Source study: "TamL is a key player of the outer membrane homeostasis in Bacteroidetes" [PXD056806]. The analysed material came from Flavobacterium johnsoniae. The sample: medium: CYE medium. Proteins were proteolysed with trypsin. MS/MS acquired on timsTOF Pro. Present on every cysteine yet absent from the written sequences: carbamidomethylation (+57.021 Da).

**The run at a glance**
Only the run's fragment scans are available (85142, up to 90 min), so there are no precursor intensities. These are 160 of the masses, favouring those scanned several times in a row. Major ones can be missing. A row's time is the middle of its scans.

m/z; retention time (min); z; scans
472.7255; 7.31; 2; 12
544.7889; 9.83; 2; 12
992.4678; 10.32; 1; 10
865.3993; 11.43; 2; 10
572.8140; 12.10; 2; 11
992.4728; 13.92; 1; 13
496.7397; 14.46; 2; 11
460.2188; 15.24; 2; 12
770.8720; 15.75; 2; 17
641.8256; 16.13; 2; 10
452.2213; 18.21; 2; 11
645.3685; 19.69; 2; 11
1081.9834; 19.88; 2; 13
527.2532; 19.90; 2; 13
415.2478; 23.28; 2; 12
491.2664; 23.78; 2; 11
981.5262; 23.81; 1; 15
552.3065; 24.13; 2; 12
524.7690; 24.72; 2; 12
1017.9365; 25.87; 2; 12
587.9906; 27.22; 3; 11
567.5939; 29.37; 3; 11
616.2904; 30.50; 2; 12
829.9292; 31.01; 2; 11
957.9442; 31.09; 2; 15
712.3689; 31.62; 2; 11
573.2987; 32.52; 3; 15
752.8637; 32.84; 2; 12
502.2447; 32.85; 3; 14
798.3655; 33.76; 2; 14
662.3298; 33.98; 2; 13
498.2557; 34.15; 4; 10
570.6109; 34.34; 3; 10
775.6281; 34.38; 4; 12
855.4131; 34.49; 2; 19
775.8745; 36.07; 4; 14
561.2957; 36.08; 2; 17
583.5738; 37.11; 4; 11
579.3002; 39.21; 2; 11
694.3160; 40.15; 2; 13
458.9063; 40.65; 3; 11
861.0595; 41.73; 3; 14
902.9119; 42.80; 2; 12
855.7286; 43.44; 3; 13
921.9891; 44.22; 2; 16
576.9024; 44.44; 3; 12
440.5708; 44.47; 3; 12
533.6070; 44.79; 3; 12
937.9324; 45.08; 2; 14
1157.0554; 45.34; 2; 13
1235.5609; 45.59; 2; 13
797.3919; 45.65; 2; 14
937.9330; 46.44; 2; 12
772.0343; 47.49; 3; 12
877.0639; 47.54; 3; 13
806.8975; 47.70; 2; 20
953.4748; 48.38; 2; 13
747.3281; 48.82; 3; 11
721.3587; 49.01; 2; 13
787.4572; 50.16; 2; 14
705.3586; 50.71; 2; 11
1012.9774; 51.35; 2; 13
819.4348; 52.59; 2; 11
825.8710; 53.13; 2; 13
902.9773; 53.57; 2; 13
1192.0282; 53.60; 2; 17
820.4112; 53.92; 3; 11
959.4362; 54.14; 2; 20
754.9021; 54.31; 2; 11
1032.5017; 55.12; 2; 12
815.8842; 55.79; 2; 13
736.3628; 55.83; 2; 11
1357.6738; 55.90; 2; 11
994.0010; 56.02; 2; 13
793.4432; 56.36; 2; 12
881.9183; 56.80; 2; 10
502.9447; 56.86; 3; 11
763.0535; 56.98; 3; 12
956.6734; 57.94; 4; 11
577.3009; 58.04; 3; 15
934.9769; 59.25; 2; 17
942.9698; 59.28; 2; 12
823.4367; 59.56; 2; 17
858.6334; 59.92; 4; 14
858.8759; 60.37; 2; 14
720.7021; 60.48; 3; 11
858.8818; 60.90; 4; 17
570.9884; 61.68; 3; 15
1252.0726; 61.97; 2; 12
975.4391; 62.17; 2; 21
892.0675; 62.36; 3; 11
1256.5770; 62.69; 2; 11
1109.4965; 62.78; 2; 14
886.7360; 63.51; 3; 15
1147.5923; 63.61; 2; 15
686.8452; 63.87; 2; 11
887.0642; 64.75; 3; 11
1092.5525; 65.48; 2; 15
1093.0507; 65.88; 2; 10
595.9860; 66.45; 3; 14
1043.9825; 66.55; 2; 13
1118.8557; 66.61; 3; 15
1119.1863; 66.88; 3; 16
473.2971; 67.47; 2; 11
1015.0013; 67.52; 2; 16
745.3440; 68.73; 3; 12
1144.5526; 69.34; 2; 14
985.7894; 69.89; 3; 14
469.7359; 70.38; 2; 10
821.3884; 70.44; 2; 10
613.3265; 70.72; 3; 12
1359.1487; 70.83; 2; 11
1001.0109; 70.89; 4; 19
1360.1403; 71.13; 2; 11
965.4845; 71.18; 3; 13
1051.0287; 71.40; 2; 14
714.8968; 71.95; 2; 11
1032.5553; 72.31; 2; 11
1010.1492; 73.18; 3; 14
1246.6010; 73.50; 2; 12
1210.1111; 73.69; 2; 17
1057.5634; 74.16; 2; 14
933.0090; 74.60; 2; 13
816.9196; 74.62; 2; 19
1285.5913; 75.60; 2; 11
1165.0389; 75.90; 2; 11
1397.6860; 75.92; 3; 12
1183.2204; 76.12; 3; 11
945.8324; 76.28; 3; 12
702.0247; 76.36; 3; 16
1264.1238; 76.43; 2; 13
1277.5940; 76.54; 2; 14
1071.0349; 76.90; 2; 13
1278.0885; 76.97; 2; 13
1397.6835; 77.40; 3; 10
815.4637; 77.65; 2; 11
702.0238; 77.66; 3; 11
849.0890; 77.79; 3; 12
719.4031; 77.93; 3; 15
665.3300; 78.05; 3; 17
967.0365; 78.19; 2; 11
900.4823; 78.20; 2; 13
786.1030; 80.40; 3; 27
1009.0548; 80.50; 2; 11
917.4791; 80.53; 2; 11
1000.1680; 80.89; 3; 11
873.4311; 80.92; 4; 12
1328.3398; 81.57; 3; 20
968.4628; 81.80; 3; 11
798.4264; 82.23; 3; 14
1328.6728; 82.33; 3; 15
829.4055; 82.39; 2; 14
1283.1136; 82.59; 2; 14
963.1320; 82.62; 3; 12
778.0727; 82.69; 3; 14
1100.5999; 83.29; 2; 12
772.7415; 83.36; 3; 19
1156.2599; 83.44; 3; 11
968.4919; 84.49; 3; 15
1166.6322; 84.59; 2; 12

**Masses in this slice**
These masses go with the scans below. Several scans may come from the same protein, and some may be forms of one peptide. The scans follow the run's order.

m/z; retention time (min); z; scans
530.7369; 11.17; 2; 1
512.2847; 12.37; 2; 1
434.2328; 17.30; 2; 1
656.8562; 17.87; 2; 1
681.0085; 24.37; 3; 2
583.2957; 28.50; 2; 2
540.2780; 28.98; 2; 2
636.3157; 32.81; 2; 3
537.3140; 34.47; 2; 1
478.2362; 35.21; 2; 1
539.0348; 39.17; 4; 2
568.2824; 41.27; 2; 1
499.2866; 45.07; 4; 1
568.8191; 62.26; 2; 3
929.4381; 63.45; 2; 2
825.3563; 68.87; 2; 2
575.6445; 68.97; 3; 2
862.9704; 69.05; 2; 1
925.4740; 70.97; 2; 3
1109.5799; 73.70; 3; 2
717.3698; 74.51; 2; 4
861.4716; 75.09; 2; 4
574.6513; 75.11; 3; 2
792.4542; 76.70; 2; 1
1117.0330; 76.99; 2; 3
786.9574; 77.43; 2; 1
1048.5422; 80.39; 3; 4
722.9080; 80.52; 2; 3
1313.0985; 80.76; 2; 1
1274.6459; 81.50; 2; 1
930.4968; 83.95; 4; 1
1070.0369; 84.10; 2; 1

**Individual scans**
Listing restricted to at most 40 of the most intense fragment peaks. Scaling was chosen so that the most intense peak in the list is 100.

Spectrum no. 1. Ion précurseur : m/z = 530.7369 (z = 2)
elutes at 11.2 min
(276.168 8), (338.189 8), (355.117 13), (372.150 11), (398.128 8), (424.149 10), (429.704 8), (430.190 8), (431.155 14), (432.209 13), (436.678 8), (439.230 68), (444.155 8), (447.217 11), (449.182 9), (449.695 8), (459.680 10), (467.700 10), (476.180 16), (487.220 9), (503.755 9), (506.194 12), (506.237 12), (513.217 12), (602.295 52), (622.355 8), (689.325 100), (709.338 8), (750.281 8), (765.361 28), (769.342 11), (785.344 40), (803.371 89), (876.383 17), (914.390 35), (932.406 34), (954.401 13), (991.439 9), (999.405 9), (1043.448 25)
Sequences that fit:
  AGENSYYTR (0.99)
Identified fragments: 689.33 y(5), 803.37 y(6), 439.23 y(3), 602.30 y(4), 785.34 y(6)-H2O, 914.39 y(7)-H2O, 932.41 y(7), 372.15 b(4), 276.17 y(2)

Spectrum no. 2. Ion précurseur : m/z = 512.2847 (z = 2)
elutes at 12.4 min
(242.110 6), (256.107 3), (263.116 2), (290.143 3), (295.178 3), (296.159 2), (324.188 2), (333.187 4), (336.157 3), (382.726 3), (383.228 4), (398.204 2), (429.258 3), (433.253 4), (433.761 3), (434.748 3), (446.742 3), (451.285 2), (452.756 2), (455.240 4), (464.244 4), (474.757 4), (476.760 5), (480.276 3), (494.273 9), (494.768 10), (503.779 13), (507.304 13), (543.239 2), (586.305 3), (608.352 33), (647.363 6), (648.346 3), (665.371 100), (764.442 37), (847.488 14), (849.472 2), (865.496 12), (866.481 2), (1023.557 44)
Sequences that fit:
  GTTVGTGFKR (0.99)
Identified fragments: 665.37 y(6), 1023.56 p, 764.44 y(7), 608.35 y(5), 847.49 y(8)-H2O, 503.78 p-NH3++, 507.30 y(4), 865.50 y(8), 242.11 b(3)-H2O, 647.36 y(6)-H2O, 333.19 y(6)++, 433.25 y(8)++, 382.73 y(7)++, 648.35 y(6)-NH3, 324.19 y(6)-H2O++, 398.20 b(5)-H2O

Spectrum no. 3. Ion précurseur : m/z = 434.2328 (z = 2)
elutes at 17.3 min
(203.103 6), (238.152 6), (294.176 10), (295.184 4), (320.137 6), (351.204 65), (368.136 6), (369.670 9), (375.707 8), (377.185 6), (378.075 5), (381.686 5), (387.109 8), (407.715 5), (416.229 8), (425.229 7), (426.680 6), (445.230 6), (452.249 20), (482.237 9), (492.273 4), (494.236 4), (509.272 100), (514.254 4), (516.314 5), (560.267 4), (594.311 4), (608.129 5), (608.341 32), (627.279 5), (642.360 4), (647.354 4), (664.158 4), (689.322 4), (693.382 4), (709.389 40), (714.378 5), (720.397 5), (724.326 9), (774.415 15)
Compared with scan 2, this peptide measures about 156.10 Da lighter. Shifted by that mass: that scan's y(4) to 351.20 (y(3) here), y(5) to 452.25 (y(4) here), y(6) to 509.27 (y(5) here), y(7) to 608.34 (y(6) here), y(8) to 709.39 (y(7) here).
Sequences that fit:
  GTTVGTGFK (0.99)
Identified fragments: 509.27 y(5), 351.20 y(3), 709.39 y(7), 608.34 y(6), 452.25 y(4), 425.23 p-H2O++, 203.10 TT internal

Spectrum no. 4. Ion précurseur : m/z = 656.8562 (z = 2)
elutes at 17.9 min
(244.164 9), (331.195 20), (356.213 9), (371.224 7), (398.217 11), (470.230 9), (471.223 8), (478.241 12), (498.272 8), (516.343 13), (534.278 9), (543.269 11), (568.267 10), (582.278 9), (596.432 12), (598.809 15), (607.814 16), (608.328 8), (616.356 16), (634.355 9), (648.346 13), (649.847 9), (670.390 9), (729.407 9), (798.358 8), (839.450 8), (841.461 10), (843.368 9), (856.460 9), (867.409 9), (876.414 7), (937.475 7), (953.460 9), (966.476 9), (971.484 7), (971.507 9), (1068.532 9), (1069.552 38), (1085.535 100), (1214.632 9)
Sequences that fit:
  VKNDQLHFSPK (0.99)
Identified fragments: 1085.54 y(9), 331.20 y(3), 598.81 y(10)-NH3++, 543.27 y(9)++, 398.22 LHF internal, 568.27 b(5)-NH3, 856.46 y(7), 244.16 y(2), 971.48 y(8)

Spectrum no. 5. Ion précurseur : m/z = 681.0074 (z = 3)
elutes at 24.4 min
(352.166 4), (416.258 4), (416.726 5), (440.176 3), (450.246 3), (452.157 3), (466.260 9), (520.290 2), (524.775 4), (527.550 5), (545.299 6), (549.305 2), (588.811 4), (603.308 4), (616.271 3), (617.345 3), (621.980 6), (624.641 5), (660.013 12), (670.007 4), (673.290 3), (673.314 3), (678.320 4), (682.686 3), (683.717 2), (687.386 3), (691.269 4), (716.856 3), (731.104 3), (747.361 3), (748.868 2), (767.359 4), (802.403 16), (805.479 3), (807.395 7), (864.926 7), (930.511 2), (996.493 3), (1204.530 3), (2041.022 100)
Sequences that fit:
  LGAAHVVNSM[Oxidation]DKDAAEQIR (0.99)
Identified fragments: 2041.02 p, 802.40 y(7), 864.93 y(15)++, 545.30 y(4), 416.73 b(9)-NH3++, 416.26 y(3), 687.39 y(6), 450.25 b(5), 996.49 b(10), 748.87 b(15)++, 549.31 b(6), 930.51 y(8)

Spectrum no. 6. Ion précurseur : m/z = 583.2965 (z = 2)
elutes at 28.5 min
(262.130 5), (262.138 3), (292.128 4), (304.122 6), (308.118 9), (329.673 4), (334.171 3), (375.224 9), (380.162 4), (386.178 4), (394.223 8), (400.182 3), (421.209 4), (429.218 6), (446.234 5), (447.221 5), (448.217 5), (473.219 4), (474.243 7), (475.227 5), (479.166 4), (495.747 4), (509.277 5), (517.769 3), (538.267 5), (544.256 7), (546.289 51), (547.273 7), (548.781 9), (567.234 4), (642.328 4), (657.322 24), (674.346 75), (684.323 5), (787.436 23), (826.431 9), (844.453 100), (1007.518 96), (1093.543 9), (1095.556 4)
Sequences that fit:
  ASYGLQGNIDK (0.99)
Identified fragments: 844.45 y(8), 1007.52 y(9), 674.35 y(6), 546.29 y(5), 657.32 y(6)-NH3, 787.44 y(7), 375.22 y(3), 394.22 y(7)++, 421.21 SYGL internal, 495.75 y(9)-NH3++, 400.18 GNID internal, 262.14 y(2)

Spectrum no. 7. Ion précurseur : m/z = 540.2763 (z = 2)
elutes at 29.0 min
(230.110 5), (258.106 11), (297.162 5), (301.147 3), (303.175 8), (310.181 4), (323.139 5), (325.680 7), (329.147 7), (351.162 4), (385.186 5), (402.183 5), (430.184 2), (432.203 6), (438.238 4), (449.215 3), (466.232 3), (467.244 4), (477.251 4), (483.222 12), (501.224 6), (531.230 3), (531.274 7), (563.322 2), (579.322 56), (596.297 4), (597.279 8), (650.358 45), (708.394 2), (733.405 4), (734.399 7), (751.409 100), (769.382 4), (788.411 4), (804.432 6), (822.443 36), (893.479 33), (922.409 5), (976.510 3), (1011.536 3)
Sequences that fit:
  DAAATAIYGAR (0.99)
Identified fragments: 751.41 y(7), 579.32 y(5), 650.36 y(6), 822.44 y(8), 893.48 y(9), 483.22 b(6)-H2O, 258.11 b(3), 303.18 y(3), 329.15 b(4), 531.27 p-H2O++, 325.68 y(6)++, 804.43 y(8)-H2O, 501.22 b(6), 230.11 a(3), 596.30 b(7)-H2O, 438.24 y(9)-H2O++, 733.41 y(7)-H2O, 301.15 a(4), 449.22 y(4)-NH3, 466.23 y(4), 430.18 b(5)

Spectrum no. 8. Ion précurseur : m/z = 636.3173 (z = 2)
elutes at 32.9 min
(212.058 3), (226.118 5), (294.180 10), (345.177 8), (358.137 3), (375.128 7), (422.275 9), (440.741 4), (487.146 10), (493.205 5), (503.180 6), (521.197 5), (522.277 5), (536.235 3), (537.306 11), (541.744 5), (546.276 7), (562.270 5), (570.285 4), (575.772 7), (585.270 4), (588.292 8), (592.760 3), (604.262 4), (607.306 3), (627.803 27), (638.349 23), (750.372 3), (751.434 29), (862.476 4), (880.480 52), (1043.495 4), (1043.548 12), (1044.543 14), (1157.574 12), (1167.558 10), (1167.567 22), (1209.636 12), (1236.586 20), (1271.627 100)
Sequences that fit:
  NNYEITDKFK (0.99)
Identified fragments: 1271.63 p, 880.48 y(7), 751.43 y(6), 627.80 p-NH3++, 638.35 y(5), 1044.54 y(8) isotope, 1043.55 y(8), 1157.57 y(9), 537.31 y(4), 294.18 y(2), 422.28 y(3), 345.18 TDK internal, 375.13 b(3)-NH3, 521.20 b(4), 493.21 a(4), 522.28 y(8)++, 440.74 y(7)++, 570.29 y(9)-H2O++

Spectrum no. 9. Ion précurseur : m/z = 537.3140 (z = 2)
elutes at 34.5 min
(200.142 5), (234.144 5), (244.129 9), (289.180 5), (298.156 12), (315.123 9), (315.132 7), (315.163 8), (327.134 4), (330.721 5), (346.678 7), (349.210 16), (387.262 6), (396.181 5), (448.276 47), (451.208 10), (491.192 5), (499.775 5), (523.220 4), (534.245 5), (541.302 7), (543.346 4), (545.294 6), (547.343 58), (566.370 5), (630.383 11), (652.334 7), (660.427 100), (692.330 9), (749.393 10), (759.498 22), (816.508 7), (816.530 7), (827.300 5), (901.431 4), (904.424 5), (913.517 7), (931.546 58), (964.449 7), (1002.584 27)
Sequences that fit:
  AAN[Deamidated]GVIVVTTK (0.99)
Identified fragments: 660.43 y(6), 547.34 y(5), 931.55 y(9), 448.28 y(4), 1002.58 y(10), 759.50 y(7), 349.21 y(3), 315.13 b(4), 816.51 y(8), 913.52 y(9)-H2O, 396.18 b(5)-H2O, 330.72 y(6)++

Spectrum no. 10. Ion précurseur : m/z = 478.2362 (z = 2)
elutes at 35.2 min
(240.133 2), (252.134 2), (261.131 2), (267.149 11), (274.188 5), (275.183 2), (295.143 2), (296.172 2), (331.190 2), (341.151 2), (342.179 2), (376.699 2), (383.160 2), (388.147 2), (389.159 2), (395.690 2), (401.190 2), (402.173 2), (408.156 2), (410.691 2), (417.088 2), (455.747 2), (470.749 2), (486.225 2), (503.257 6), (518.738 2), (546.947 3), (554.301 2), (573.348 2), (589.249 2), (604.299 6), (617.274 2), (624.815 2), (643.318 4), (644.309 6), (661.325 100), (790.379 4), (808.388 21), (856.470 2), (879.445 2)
Sequences that fit:
  FFGTNDVR (0.99)
Identified fragments: 661.33 y(6), 808.39 y(7), 267.15 a(2), 644.31 y(6)-NH3, 503.26 y(4), 604.30 y(5), 274.19 y(2), 643.32 y(6)-H2O, 790.38 y(7)-H2O, 252.13 y(4)++, 395.69 y(7)-H2O++, 388.15 GTND internal, 295.14 b(2), 486.23 y(4)-NH3

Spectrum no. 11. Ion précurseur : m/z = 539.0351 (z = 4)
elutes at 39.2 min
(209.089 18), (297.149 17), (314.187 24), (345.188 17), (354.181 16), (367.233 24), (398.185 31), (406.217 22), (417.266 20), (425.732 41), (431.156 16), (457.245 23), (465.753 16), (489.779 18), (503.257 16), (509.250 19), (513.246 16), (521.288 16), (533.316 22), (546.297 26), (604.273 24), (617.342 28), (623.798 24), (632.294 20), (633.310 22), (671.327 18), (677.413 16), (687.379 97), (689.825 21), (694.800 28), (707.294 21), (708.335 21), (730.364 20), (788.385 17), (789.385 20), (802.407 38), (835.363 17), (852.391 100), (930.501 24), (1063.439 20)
Compared with scan 5, the neutral mass is about 112.11 Da heavier. Recurring here: that scan's y(6), y(7) and y(8).
Sequences that fit:
  KLGAAHVVNSMDKDAAEQIR (0.90)
Identified fragments: 687.38 y(6), 802.41 y(7), 623.80 y(11)-NH3++, 930.50 y(8), 457.25 y(8)-NH3++, 632.29 y(11)++, 788.39 y(14)++, 465.75 y(8)++, 677.41 b(7)

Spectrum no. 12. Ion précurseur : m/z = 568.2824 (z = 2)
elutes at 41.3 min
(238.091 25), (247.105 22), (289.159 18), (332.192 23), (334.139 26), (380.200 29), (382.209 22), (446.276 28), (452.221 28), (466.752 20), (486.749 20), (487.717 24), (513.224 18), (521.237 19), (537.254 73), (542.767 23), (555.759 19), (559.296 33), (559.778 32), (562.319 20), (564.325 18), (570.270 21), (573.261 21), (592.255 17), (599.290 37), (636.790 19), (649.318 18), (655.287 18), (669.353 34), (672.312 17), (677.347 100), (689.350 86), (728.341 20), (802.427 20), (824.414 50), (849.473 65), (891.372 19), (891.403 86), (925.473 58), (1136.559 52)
Sequences that fit: unidentified

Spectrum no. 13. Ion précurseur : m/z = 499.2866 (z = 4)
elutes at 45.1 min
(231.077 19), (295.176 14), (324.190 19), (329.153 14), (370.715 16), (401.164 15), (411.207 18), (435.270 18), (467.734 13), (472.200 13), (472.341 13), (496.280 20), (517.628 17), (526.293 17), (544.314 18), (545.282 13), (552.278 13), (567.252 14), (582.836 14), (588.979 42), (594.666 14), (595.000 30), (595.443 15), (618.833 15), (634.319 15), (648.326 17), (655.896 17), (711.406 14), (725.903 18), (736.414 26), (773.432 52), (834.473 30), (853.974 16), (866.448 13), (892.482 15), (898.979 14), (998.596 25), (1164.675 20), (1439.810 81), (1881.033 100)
Sequences that fit:
  IVNDLEKPSPKGDEVLLK (0.90)
Identified fragments: 1881.03 y(17), 1439.81 y(13), 773.43 y(7), 834.47 y(15)++, 998.60 y(9), 1164.68 y(11)-H2O, 655.90 y(12)++, 892.48 b(8)-NH3, 711.41 y(13)-H2O++, 582.84 y(11)-H2O++, 594.67 y(16)+++, 472.34 y(4)

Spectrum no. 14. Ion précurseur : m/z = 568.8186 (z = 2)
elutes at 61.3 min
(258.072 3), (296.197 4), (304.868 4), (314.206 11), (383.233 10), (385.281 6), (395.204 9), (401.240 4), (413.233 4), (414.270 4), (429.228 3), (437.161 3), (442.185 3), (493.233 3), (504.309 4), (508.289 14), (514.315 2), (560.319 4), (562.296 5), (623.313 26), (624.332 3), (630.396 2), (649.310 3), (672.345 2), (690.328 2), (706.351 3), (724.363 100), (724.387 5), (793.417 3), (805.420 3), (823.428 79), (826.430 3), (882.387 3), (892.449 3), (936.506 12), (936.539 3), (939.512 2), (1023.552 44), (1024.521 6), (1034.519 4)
Sequences that fit:
  ISIVTDIYGR (0.99)
Identified fragments: 724.36 y(6), 823.43 y(7), 1023.55 y(9), 623.31 y(5), 508.29 y(4), 936.51 y(8), 314.21 b(3), 395.20 y(3), 296.20 b(3)-H2O, 401.24 SIVT internal, 706.35 y(6)-H2O, 805.42 y(7)-H2O, 514.32 b(5)

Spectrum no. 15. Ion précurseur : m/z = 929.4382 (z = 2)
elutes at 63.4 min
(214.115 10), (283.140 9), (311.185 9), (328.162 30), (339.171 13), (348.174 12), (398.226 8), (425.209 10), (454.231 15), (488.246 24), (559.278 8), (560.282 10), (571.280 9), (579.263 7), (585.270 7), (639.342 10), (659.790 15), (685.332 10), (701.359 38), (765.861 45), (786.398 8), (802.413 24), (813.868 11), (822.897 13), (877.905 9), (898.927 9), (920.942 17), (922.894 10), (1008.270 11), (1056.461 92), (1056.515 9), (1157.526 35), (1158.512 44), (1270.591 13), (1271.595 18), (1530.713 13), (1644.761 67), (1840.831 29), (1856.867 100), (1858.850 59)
Sequences that fit:
  NVNPYLTPFNEDGSYK (0.90)
Identified fragments: 1056.46 y(9), 1644.76 y(14), 765.86 y(13)++, 701.36 b(6), 1157.53 y(10), 328.16 b(3), 802.41 b(7), 1271.60 b(11)-H2O, 454.23 y(4), 1270.59 y(11), 1530.71 y(13), 822.90 y(14)++, 813.87 y(14)-H2O++, 214.12 b(2), 425.21 b(4), 579.26 y(10)++

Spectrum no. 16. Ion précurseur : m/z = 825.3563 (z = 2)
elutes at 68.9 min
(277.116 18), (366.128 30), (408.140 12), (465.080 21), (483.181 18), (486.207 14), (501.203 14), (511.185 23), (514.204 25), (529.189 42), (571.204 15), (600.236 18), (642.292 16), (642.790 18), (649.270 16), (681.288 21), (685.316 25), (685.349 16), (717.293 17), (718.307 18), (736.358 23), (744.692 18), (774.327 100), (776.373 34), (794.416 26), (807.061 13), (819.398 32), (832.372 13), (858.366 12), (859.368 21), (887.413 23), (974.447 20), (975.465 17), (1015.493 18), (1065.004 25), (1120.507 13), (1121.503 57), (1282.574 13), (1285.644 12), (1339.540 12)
Sequences that fit:
  SDYYFSLGYYDEK (0.90)
Identified fragments: 774.33 y(6), 1121.50 y(9), 529.19 b(4), 366.13 b(3), 511.19 b(4)-H2O, 887.41 y(7), 974.45 y(8), 642.79 y(10)++, 571.20 YYDE internal, 408.14 YDE internal, 858.37 b(7)-H2O

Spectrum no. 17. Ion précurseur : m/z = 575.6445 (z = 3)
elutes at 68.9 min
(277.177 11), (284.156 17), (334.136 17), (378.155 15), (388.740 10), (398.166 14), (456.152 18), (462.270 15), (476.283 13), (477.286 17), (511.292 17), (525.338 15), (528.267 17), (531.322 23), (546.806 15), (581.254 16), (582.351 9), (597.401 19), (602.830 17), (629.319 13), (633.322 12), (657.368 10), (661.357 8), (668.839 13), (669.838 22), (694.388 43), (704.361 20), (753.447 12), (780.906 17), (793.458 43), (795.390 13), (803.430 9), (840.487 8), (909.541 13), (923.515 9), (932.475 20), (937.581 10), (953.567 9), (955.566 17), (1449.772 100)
Sequences that fit:
  FKLDEAVEVYDKLR (0.99)
Identified fragments: 1449.77 y(12), 694.39 y(5), 793.46 y(6), 531.32 y(4), 704.36 b(6), 932.48 b(8), 511.29 y(8)++, 546.81 y(9)++, 668.84 y(11)++, 633.32 b(5), 803.43 b(7)
Further peaks fit a co-eluting peptide: VVLSLDLPPAK (2+), giving 525.34 y(5), 753.45 y(7), 840.49 y(8), 953.57 y(9)

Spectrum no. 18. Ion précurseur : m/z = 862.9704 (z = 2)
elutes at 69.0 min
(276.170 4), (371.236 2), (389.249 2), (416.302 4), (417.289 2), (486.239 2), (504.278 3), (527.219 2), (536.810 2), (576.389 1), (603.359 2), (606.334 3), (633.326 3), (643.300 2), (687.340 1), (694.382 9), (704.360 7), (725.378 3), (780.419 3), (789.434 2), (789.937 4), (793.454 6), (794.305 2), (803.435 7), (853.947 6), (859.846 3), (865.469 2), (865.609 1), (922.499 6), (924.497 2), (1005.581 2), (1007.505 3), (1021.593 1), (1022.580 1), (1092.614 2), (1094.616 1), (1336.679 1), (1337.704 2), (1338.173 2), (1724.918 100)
The same neutral mass as scan 17, at another charge and at about the same time. The peaks in common include scan 17's b(5), b(6), b(7), y(5) and y(6).
Sequences that fit:
  FKLDEAVEVYDKLR (0.99)
Identified fragments: 1724.92 p, 694.38 y(5), 704.36 b(6), 803.44 b(7), 853.95 p-H2O++, 793.45 y(6), 922.50 y(7), 416.30 y(3), 276.17 b(2), 504.28 b(4), 780.42 y(13)-H2O++, 725.38 y(12)++, 633.33 b(5), 389.25 b(3), 789.43 y(13)++, 1092.61 y(9), 1336.68 y(11), 687.34 b(6)-NH3

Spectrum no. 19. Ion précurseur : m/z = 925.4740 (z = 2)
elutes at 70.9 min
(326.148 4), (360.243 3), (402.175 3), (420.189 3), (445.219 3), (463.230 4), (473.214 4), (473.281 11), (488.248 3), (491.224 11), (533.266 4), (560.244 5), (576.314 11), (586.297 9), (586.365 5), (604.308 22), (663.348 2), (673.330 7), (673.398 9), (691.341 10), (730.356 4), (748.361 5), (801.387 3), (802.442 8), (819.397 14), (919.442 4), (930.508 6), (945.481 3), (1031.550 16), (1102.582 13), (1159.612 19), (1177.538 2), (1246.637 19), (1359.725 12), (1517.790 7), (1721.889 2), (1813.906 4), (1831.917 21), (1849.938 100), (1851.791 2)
Sequences that fit:
  AGGFSALSGATQESINALR (0.99)
Identified fragments: 1849.94 p, 604.31 b(7), 1159.61 y(11), 1246.64 y(12), 1031.55 y(9), 819.40 b(10), 1102.58 y(10), 1359.73 y(13), 491.22 b(6), 576.31 a(7), 473.28 y(4), 691.34 b(8), 673.40 y(6), 586.30 b(7)-H2O, 802.44 y(7), 673.33 b(8)-H2O, 1517.79 y(15), 930.51 y(8), 748.36 b(9), 586.37 y(5), 730.36 b(9)-H2O, 473.21 b(6)-H2O, 463.23 a(6), 402.18 b(5)-H2O, 420.19 b(5), 801.39 b(10)-H2O, 663.35 a(8), 1721.89 y(17), 1177.54 b(13)

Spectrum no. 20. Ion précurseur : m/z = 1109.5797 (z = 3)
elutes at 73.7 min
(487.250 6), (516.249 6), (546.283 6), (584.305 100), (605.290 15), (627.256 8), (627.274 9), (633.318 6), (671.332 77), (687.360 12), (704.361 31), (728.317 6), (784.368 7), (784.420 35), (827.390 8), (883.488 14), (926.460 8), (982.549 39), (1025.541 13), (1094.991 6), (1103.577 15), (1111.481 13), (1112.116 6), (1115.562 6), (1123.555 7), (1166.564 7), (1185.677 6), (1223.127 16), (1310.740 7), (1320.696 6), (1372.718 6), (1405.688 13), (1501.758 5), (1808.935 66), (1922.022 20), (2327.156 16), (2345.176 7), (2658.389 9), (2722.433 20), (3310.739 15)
Sequences that fit:
  GTSPYVVGANSTGTILPGNTEQTVVVISPPNEK (0.90)
Identified fragments: 584.31 y(5), 671.33 y(6), 1808.94 y(17), 982.55 y(9), 784.42 y(7), 704.36 b(7), 1922.02 y(18), 2722.43 y(27), 2327.16 b(24)-H2O, 1103.58 p-H2O+++, 605.29 b(6), 883.49 y(8), 1405.69 b(15), 627.27 PGNTEQ internal, 2345.18 b(24), 1310.74 y(12), 487.25 y(4), 1501.76 b(16)-NH3

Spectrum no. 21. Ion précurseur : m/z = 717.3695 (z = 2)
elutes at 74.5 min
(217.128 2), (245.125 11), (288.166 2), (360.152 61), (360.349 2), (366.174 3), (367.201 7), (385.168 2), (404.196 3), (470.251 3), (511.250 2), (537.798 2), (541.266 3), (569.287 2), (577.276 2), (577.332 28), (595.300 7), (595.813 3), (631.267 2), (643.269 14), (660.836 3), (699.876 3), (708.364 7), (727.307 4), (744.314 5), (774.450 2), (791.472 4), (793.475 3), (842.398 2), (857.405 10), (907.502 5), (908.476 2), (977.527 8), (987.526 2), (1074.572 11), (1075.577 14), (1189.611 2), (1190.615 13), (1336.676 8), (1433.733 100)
Sequences that fit:
  IMDFVHNHKHR (0.80)
Identified fragments: 1433.73 p, 360.15 b(3), 577.33 y(4), 1075.58 y(8) isotope, 1074.57 y(8), 857.41 b(7), 595.30 y(9)++, 708.36 p-H2O++, 1189.61 y(9), 537.80 y(8)++

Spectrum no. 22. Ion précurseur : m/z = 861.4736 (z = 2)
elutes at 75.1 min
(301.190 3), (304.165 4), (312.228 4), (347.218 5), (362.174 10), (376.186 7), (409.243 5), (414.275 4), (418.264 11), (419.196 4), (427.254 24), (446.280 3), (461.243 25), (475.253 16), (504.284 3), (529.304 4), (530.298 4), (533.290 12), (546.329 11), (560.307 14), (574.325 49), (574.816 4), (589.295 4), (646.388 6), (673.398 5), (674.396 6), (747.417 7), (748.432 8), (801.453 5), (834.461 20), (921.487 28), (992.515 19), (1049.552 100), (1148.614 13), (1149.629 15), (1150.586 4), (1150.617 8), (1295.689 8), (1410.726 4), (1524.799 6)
Sequences that fit:
  VVIDFVGASSTIDLGTK (0.99)
Identified fragments: 1049.55 y(11), 574.33 b(5), 921.49 y(9), 461.24 y(9)++, 427.25 b(4), 834.46 y(8), 992.52 y(10), 475.25 VIDF internal, 1148.61 y(12), 533.29 y(5), 418.26 y(4), 546.33 a(5), 362.17 DFV internal, 1295.69 y(13), 376.19 IDF internal, 747.42 y(7), 646.39 y(6), 409.24 b(4)-H2O, 673.40 b(6), 801.45 b(8), 1410.73 y(14), 574.82 y(12)++, 312.23 b(3), 304.17 FVG internal

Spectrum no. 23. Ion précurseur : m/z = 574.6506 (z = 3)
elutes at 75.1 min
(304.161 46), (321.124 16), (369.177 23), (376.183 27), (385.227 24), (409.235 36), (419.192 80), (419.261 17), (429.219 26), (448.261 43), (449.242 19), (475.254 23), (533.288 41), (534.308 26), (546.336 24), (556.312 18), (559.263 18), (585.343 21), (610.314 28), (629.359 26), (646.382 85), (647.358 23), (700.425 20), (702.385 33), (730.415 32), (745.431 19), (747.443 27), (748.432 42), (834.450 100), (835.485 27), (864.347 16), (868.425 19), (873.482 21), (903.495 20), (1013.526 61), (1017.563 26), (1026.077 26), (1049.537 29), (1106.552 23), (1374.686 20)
The same neutral mass as scan 22, at another charge and at about the same time. Recurring here: that scan's y(5), y(8) and y(11).
Sequences that fit:
  VVIDFVGASSTIDLGTK (0.90)
Identified fragments: 834.45 y(8), 419.19 DFVG internal, 304.16 FVG internal, 533.29 y(5), 730.42 b(7), 1049.54 y(11), 376.18 IDF internal, 475.25 VIDF internal, 556.31 b(5)-H2O

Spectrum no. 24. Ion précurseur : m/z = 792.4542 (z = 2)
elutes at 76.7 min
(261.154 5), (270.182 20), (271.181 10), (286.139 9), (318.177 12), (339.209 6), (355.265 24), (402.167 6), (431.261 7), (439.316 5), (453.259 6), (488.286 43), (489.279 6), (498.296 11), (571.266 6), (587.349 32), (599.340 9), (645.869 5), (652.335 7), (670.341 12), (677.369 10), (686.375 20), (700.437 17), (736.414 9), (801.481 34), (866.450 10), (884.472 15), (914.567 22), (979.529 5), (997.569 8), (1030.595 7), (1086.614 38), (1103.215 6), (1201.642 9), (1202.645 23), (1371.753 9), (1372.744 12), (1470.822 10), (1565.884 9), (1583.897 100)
Sequences that fit:
  IVGLDGDLTIVGLGGGK (0.99)
Identified fragments: 1583.90 p, 488.29 y(6), 1086.61 y(12), 801.48 y(9), 587.35 y(7), 914.57 y(10), 686.38 y(15)++, 270.18 b(3), 700.44 y(8), 884.47 b(9), 318.18 y(4), 670.34 b(7), 498.30 b(5), 1470.82 y(16), 677.37 y(15)-H2O++, 866.45 b(9)-H2O, 1201.64 y(13), 286.14 GLD internal, 1371.75 y(15), 997.57 b(10), 431.26 y(5), 652.34 b(7)-H2O, 261.15 y(3)

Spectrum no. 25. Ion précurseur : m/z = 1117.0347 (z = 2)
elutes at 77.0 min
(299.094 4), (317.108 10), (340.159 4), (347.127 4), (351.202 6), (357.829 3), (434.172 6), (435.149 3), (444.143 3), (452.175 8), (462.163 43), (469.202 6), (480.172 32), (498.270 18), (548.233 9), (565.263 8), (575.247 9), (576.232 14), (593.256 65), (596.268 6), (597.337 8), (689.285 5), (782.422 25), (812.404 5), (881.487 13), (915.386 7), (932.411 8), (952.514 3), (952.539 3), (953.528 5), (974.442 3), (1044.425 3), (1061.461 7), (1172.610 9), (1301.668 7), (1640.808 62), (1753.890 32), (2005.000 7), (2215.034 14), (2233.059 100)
Sequences that fit:
  DNSYLPNQEGYAVNAVFGFK (0.99)
Identified fragments: 2233.06 p, 593.26 b(5), 1640.81 y(15), 462.16 b(4)-H2O, 1753.89 y(16), 480.17 b(4), 782.42 y(7), 498.27 y(4), 576.23 b(5)-NH3, 881.49 y(8), 317.11 b(3), 575.25 b(5)-H2O, 1172.61 y(11), 452.18 a(4), 565.26 a(5), 597.34 y(5), 932.41 b(8), 915.39 b(8)-NH3, 1061.46 b(9), 351.20 y(3), 469.20 PNQE internal, 689.29 PNQEGY internal, 340.16 PNQ internal, 1044.43 b(9)-NH3

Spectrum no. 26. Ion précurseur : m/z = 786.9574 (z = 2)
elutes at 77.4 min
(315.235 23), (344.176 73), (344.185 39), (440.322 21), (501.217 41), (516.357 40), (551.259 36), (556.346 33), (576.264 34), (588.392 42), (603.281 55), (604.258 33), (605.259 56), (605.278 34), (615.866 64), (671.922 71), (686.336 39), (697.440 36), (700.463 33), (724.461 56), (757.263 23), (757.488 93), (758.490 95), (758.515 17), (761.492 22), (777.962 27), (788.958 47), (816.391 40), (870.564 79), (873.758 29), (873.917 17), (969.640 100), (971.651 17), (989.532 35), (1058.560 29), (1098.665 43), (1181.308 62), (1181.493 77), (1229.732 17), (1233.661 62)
Sequences that fit:
  TELMEVIGLALQKK (0.99)
Identified fragments: 969.64 y(9), 757.49 y(7), 870.56 y(8), 671.92 y(12)++, 1098.67 y(10), 516.36 y(4), 344.19 b(3), 576.26 a(5), 604.26 b(5), 700.46 y(6), 777.96 p-H2O++, 1229.73 y(11)

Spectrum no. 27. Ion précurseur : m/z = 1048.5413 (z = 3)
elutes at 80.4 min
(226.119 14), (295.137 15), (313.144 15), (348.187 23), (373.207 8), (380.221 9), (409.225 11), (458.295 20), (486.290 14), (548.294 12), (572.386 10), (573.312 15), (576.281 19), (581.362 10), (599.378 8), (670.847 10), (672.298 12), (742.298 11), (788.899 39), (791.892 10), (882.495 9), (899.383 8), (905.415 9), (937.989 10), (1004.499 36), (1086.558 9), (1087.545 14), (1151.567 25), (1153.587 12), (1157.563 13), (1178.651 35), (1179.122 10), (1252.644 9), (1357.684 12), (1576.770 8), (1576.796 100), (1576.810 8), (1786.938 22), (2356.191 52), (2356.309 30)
Sequences that fit:
  TITGIIQDEADLSPIPGASIFVENNSISNK (0.85)
Identified fragments: 1576.80 y(15), 788.90 y(15)++, 1004.50 y(9), 1151.57 y(10), 348.19 y(3), 1786.94 y(17), 458.30 a(5), 576.28 y(10)++, 486.29 b(5), 226.12 PGA internal, 1157.56 b(11), 1357.68 b(13), 548.29 y(5), 581.36 b(6)-H2O, 1252.64 b(12)-H2O, 905.42 y(8), 373.21 b(4), 599.38 b(6)

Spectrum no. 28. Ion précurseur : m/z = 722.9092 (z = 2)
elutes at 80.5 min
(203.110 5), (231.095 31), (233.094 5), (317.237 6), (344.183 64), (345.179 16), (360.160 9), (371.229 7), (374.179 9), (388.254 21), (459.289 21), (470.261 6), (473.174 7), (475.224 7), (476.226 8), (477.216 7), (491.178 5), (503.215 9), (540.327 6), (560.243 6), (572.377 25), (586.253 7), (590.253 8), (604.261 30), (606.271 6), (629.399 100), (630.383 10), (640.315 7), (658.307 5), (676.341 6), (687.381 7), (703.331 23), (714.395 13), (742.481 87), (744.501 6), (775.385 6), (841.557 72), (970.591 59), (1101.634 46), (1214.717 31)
Relative to scan 26, this peptide measures about 128.10 Da lighter. The peaks in common include scan 26's b(3) and b(5). Moved by the same mass: that scan's y(4) to 388.25 (y(3) here), y(6) to 572.38 (y(5) here), y(7) to 629.40 (y(6) here), y(8) to 742.48 (y(7) here), y(9) to 841.56 (y(8) here).
Sequences that fit:
  TELMEVIGLALQK (0.99)
Identified fragments: 629.40 y(6), 742.48 y(7), 841.56 y(8), 344.18 b(3), 970.59 y(9), 1101.63 y(10), 231.10 b(2), 1214.72 y(11), 604.26 b(5), 572.38 y(5), 703.33 b(6), 459.29 y(4), 388.25 y(3), 714.40 p-NH3++, 503.22 ELME internal, 360.16 MEV internal, 371.23 y(3)-NH3, 475.22 b(4), 586.25 b(5)-H2O

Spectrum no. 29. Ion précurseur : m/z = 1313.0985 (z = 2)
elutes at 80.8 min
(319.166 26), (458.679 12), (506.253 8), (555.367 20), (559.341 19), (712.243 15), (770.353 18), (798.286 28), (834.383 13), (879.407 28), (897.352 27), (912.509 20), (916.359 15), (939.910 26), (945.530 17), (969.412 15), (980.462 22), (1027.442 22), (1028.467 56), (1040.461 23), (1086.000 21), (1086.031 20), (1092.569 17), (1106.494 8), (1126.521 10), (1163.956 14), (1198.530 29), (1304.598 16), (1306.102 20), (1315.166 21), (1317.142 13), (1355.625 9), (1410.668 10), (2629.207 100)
Sequences that fit:
  YEYNMNVLPFGVSMTNPYWGSR (0.60)
Identified fragments: 1198.53 y(10), 798.29 b(6)-NH3, 879.41 y(7), 897.35 b(7)-NH3, 319.17 y(3), 980.46 y(8), 1027.44 b(8), 1304.60 p-NH3++, 1410.67 b(12)-NH3, 1106.49 b(9)-H2O

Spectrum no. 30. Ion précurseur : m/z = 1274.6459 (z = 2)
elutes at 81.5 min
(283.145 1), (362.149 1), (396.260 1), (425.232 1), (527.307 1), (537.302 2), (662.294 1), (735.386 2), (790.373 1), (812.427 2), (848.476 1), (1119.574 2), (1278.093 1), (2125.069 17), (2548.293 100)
Sequences that fit:
  YFLPVGGIIQNSNADFFQYNLK (0.60)
Identified fragments: 2548.29 p, 2125.07 y(19), 812.43 y(6), 1119.57 y(20)++, 537.30 y(4), 283.15 a(2)

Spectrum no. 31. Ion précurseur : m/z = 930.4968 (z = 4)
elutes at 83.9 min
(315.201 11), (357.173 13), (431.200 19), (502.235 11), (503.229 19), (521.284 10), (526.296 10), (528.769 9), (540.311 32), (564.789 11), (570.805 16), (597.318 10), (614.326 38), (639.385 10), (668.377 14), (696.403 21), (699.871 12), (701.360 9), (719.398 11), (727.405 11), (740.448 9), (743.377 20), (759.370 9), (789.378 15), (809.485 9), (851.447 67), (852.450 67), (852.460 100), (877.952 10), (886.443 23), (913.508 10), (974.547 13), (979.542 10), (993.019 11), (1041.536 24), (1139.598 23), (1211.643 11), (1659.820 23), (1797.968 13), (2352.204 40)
Sequences that fit:
  IDMAAIQQTGVSSIDQLLVGQIAGVAVSTPSGAPGAPAK (0.90)
Identified fragments: 852.46 y(10), 540.31 y(6), 1139.60 y(13), 743.38 b(7), 431.20 b(4), 668.38 y(8), 974.55 y(22)++, 502.24 b(5), 315.20 y(3), 719.40 y(17)++, 597.32 b(6)-H2O

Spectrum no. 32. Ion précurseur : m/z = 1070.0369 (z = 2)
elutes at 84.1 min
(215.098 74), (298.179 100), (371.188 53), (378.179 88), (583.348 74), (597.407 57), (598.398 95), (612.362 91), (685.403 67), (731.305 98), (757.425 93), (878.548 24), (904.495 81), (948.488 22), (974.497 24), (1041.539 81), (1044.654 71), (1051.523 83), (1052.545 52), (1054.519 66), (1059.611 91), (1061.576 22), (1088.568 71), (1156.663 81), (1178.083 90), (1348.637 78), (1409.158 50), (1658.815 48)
Sequences that fit:
  DVVGLVGGDYIPFNFLEER (0.60)
Identified fragments: 1051.52 y(8), 215.10 b(2), 583.35 b(6), 1088.57 b(11), 371.19 b(4)

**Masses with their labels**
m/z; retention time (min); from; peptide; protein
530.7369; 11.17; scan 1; AGENSYYTR; SusC-like TonB-dependent receptor (A5FAV4)
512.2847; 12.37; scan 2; GTTVGTGFKR; SusC-like TonB-dependent receptor (A5FAV4)
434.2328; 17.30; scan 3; GTTVGTGFK; SusC-like TonB-dependent receptor (A5FAV4)
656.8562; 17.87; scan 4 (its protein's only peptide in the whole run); VKNDQLHFSPK; Family 65 glycosyl hydrolase (A0A1J7BVU5) (rests on one peptide)
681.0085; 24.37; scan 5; LGAAHVVNSM[Oxidation]DKDAAEQIR; alcohol dehydrogenase (A0A1M5TUD4)
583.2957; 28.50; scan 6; ASYGLQGNIDK; SusC-like TonB-dependent receptor (A5FAV4)
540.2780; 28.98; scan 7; DAAATAIYGAR; SusC-like TonB-dependent receptor (A5FAV4)
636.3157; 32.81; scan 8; NNYEITDKFK; SusC-like TonB-dependent receptor (A5FAV4)
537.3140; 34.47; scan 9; AAN[Deamidated]GVIVVTTK; SusC-like TonB-dependent receptor (A5FAV4)
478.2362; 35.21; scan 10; FFGTNDVR; alcohol dehydrogenase (A0A1M5TUD4)
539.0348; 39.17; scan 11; KLGAAHVVNSMDKDAAEQIR; alcohol dehydrogenase (A0A1M5TUD4)
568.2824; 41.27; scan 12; unknown; -
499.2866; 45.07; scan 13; IVNDLEKPSPKGDEVLLK; alcohol dehydrogenase (A0A1M5TUD4)
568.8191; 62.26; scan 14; ISIVTDIYGR; SusC-like TonB-dependent receptor (A5FAV4)
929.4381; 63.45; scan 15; NVNPYLTPFNEDGSYK; SusC-like TonB-dependent receptor (A5FAV4)
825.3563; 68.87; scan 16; SDYYFSLGYYDEK; SusC-like TonB-dependent receptor (A5FAV4)
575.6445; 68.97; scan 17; FKLDEAVEVYDKLR; alcohol dehydrogenase (A0A1M5TUD4)
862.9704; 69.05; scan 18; FKLDEAVEVYDKLR; alcohol dehydrogenase (A0A1M5TUD4)
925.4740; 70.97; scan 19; AGGFSALSGATQESINALR; SusC-like TonB-dependent receptor (A5FAV4)
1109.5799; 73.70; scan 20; GTSPYVVGANSTGTILPGNTEQTVVVISPPNEK; SusC-like TonB-dependent receptor (A5FAV4)
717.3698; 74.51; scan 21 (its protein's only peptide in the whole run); IMDFVHNHKHR (uncertain); Abasic site processing protein (A0A1M5QT10), if the peptide is right (rests on one peptide)
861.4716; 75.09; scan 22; VVIDFVGASSTIDLGTK; alcohol dehydrogenase (A0A1M5TUD4)
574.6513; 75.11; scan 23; VVIDFVGASSTIDLGTK; alcohol dehydrogenase (A0A1M5TUD4)
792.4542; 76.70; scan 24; IVGLDGDLTIVGLGGGK; alcohol dehydrogenase (A0A1M5TUD4)
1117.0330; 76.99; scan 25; DNSYLPNQEGYAVNAVFGFK; SusC-like TonB-dependent receptor (A5FAV4)
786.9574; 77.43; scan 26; TELMEVIGLALQKK; alcohol dehydrogenase (A0A1M5TUD4)
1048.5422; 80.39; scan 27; TITGIIQDEADLSPIPGASIFVENNSISNK; SusC-like TonB-dependent receptor (A5FAV4)
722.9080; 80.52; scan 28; TELMEVIGLALQK; alcohol dehydrogenase (A0A1M5TUD4)
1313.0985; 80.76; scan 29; YEYNMNVLPFGVSMTNPYWGSR (uncertain); alcohol dehydrogenase (A0A1M5TUD4), if the peptide is right
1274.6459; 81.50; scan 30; YFLPVGGIIQNSNADFFQYNLK (uncertain); SusC-like TonB-dependent receptor (A5FAV4), if the peptide is right
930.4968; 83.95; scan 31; IDMAAIQQTGVSSIDQLLVGQIAGVAVSTPSGAPGAPAK; SusC-like TonB-dependent receptor (A5FAV4)
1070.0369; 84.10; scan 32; DVVGLVGGDYIPFNFLEER (uncertain); SusC-like TonB-dependent receptor (A5FAV4), if the peptide is right

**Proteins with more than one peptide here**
- Scans 1, 2, 3, 6, 7, 8, 9, 14, 15, 16, 19, 20, 25, 27 and 31: 15 peptides of SusC-like TonB-dependent receptor (Fjoh_4671, A5FAV4). These scans cover residues 23-52, 139-177, 239-260, 331-349, 379-401, 408-417, 448-463, 530-538, 715-758, 780-789 and 857-876 of its 1111 residues. Scans 30 and 32 may belong here too.
- Scans 5, 10, 11, 13, 17, 18, 22, 23, 24, 26 and 28: 9 peptides of alcohol dehydrogenase (SAMN05444388_11243, A0A1M5TUD4). These scans cover residues 6-31, 210-229, 239-272, 295-308 and 316-329 of its 341 residues. Scan 29 may belong here too.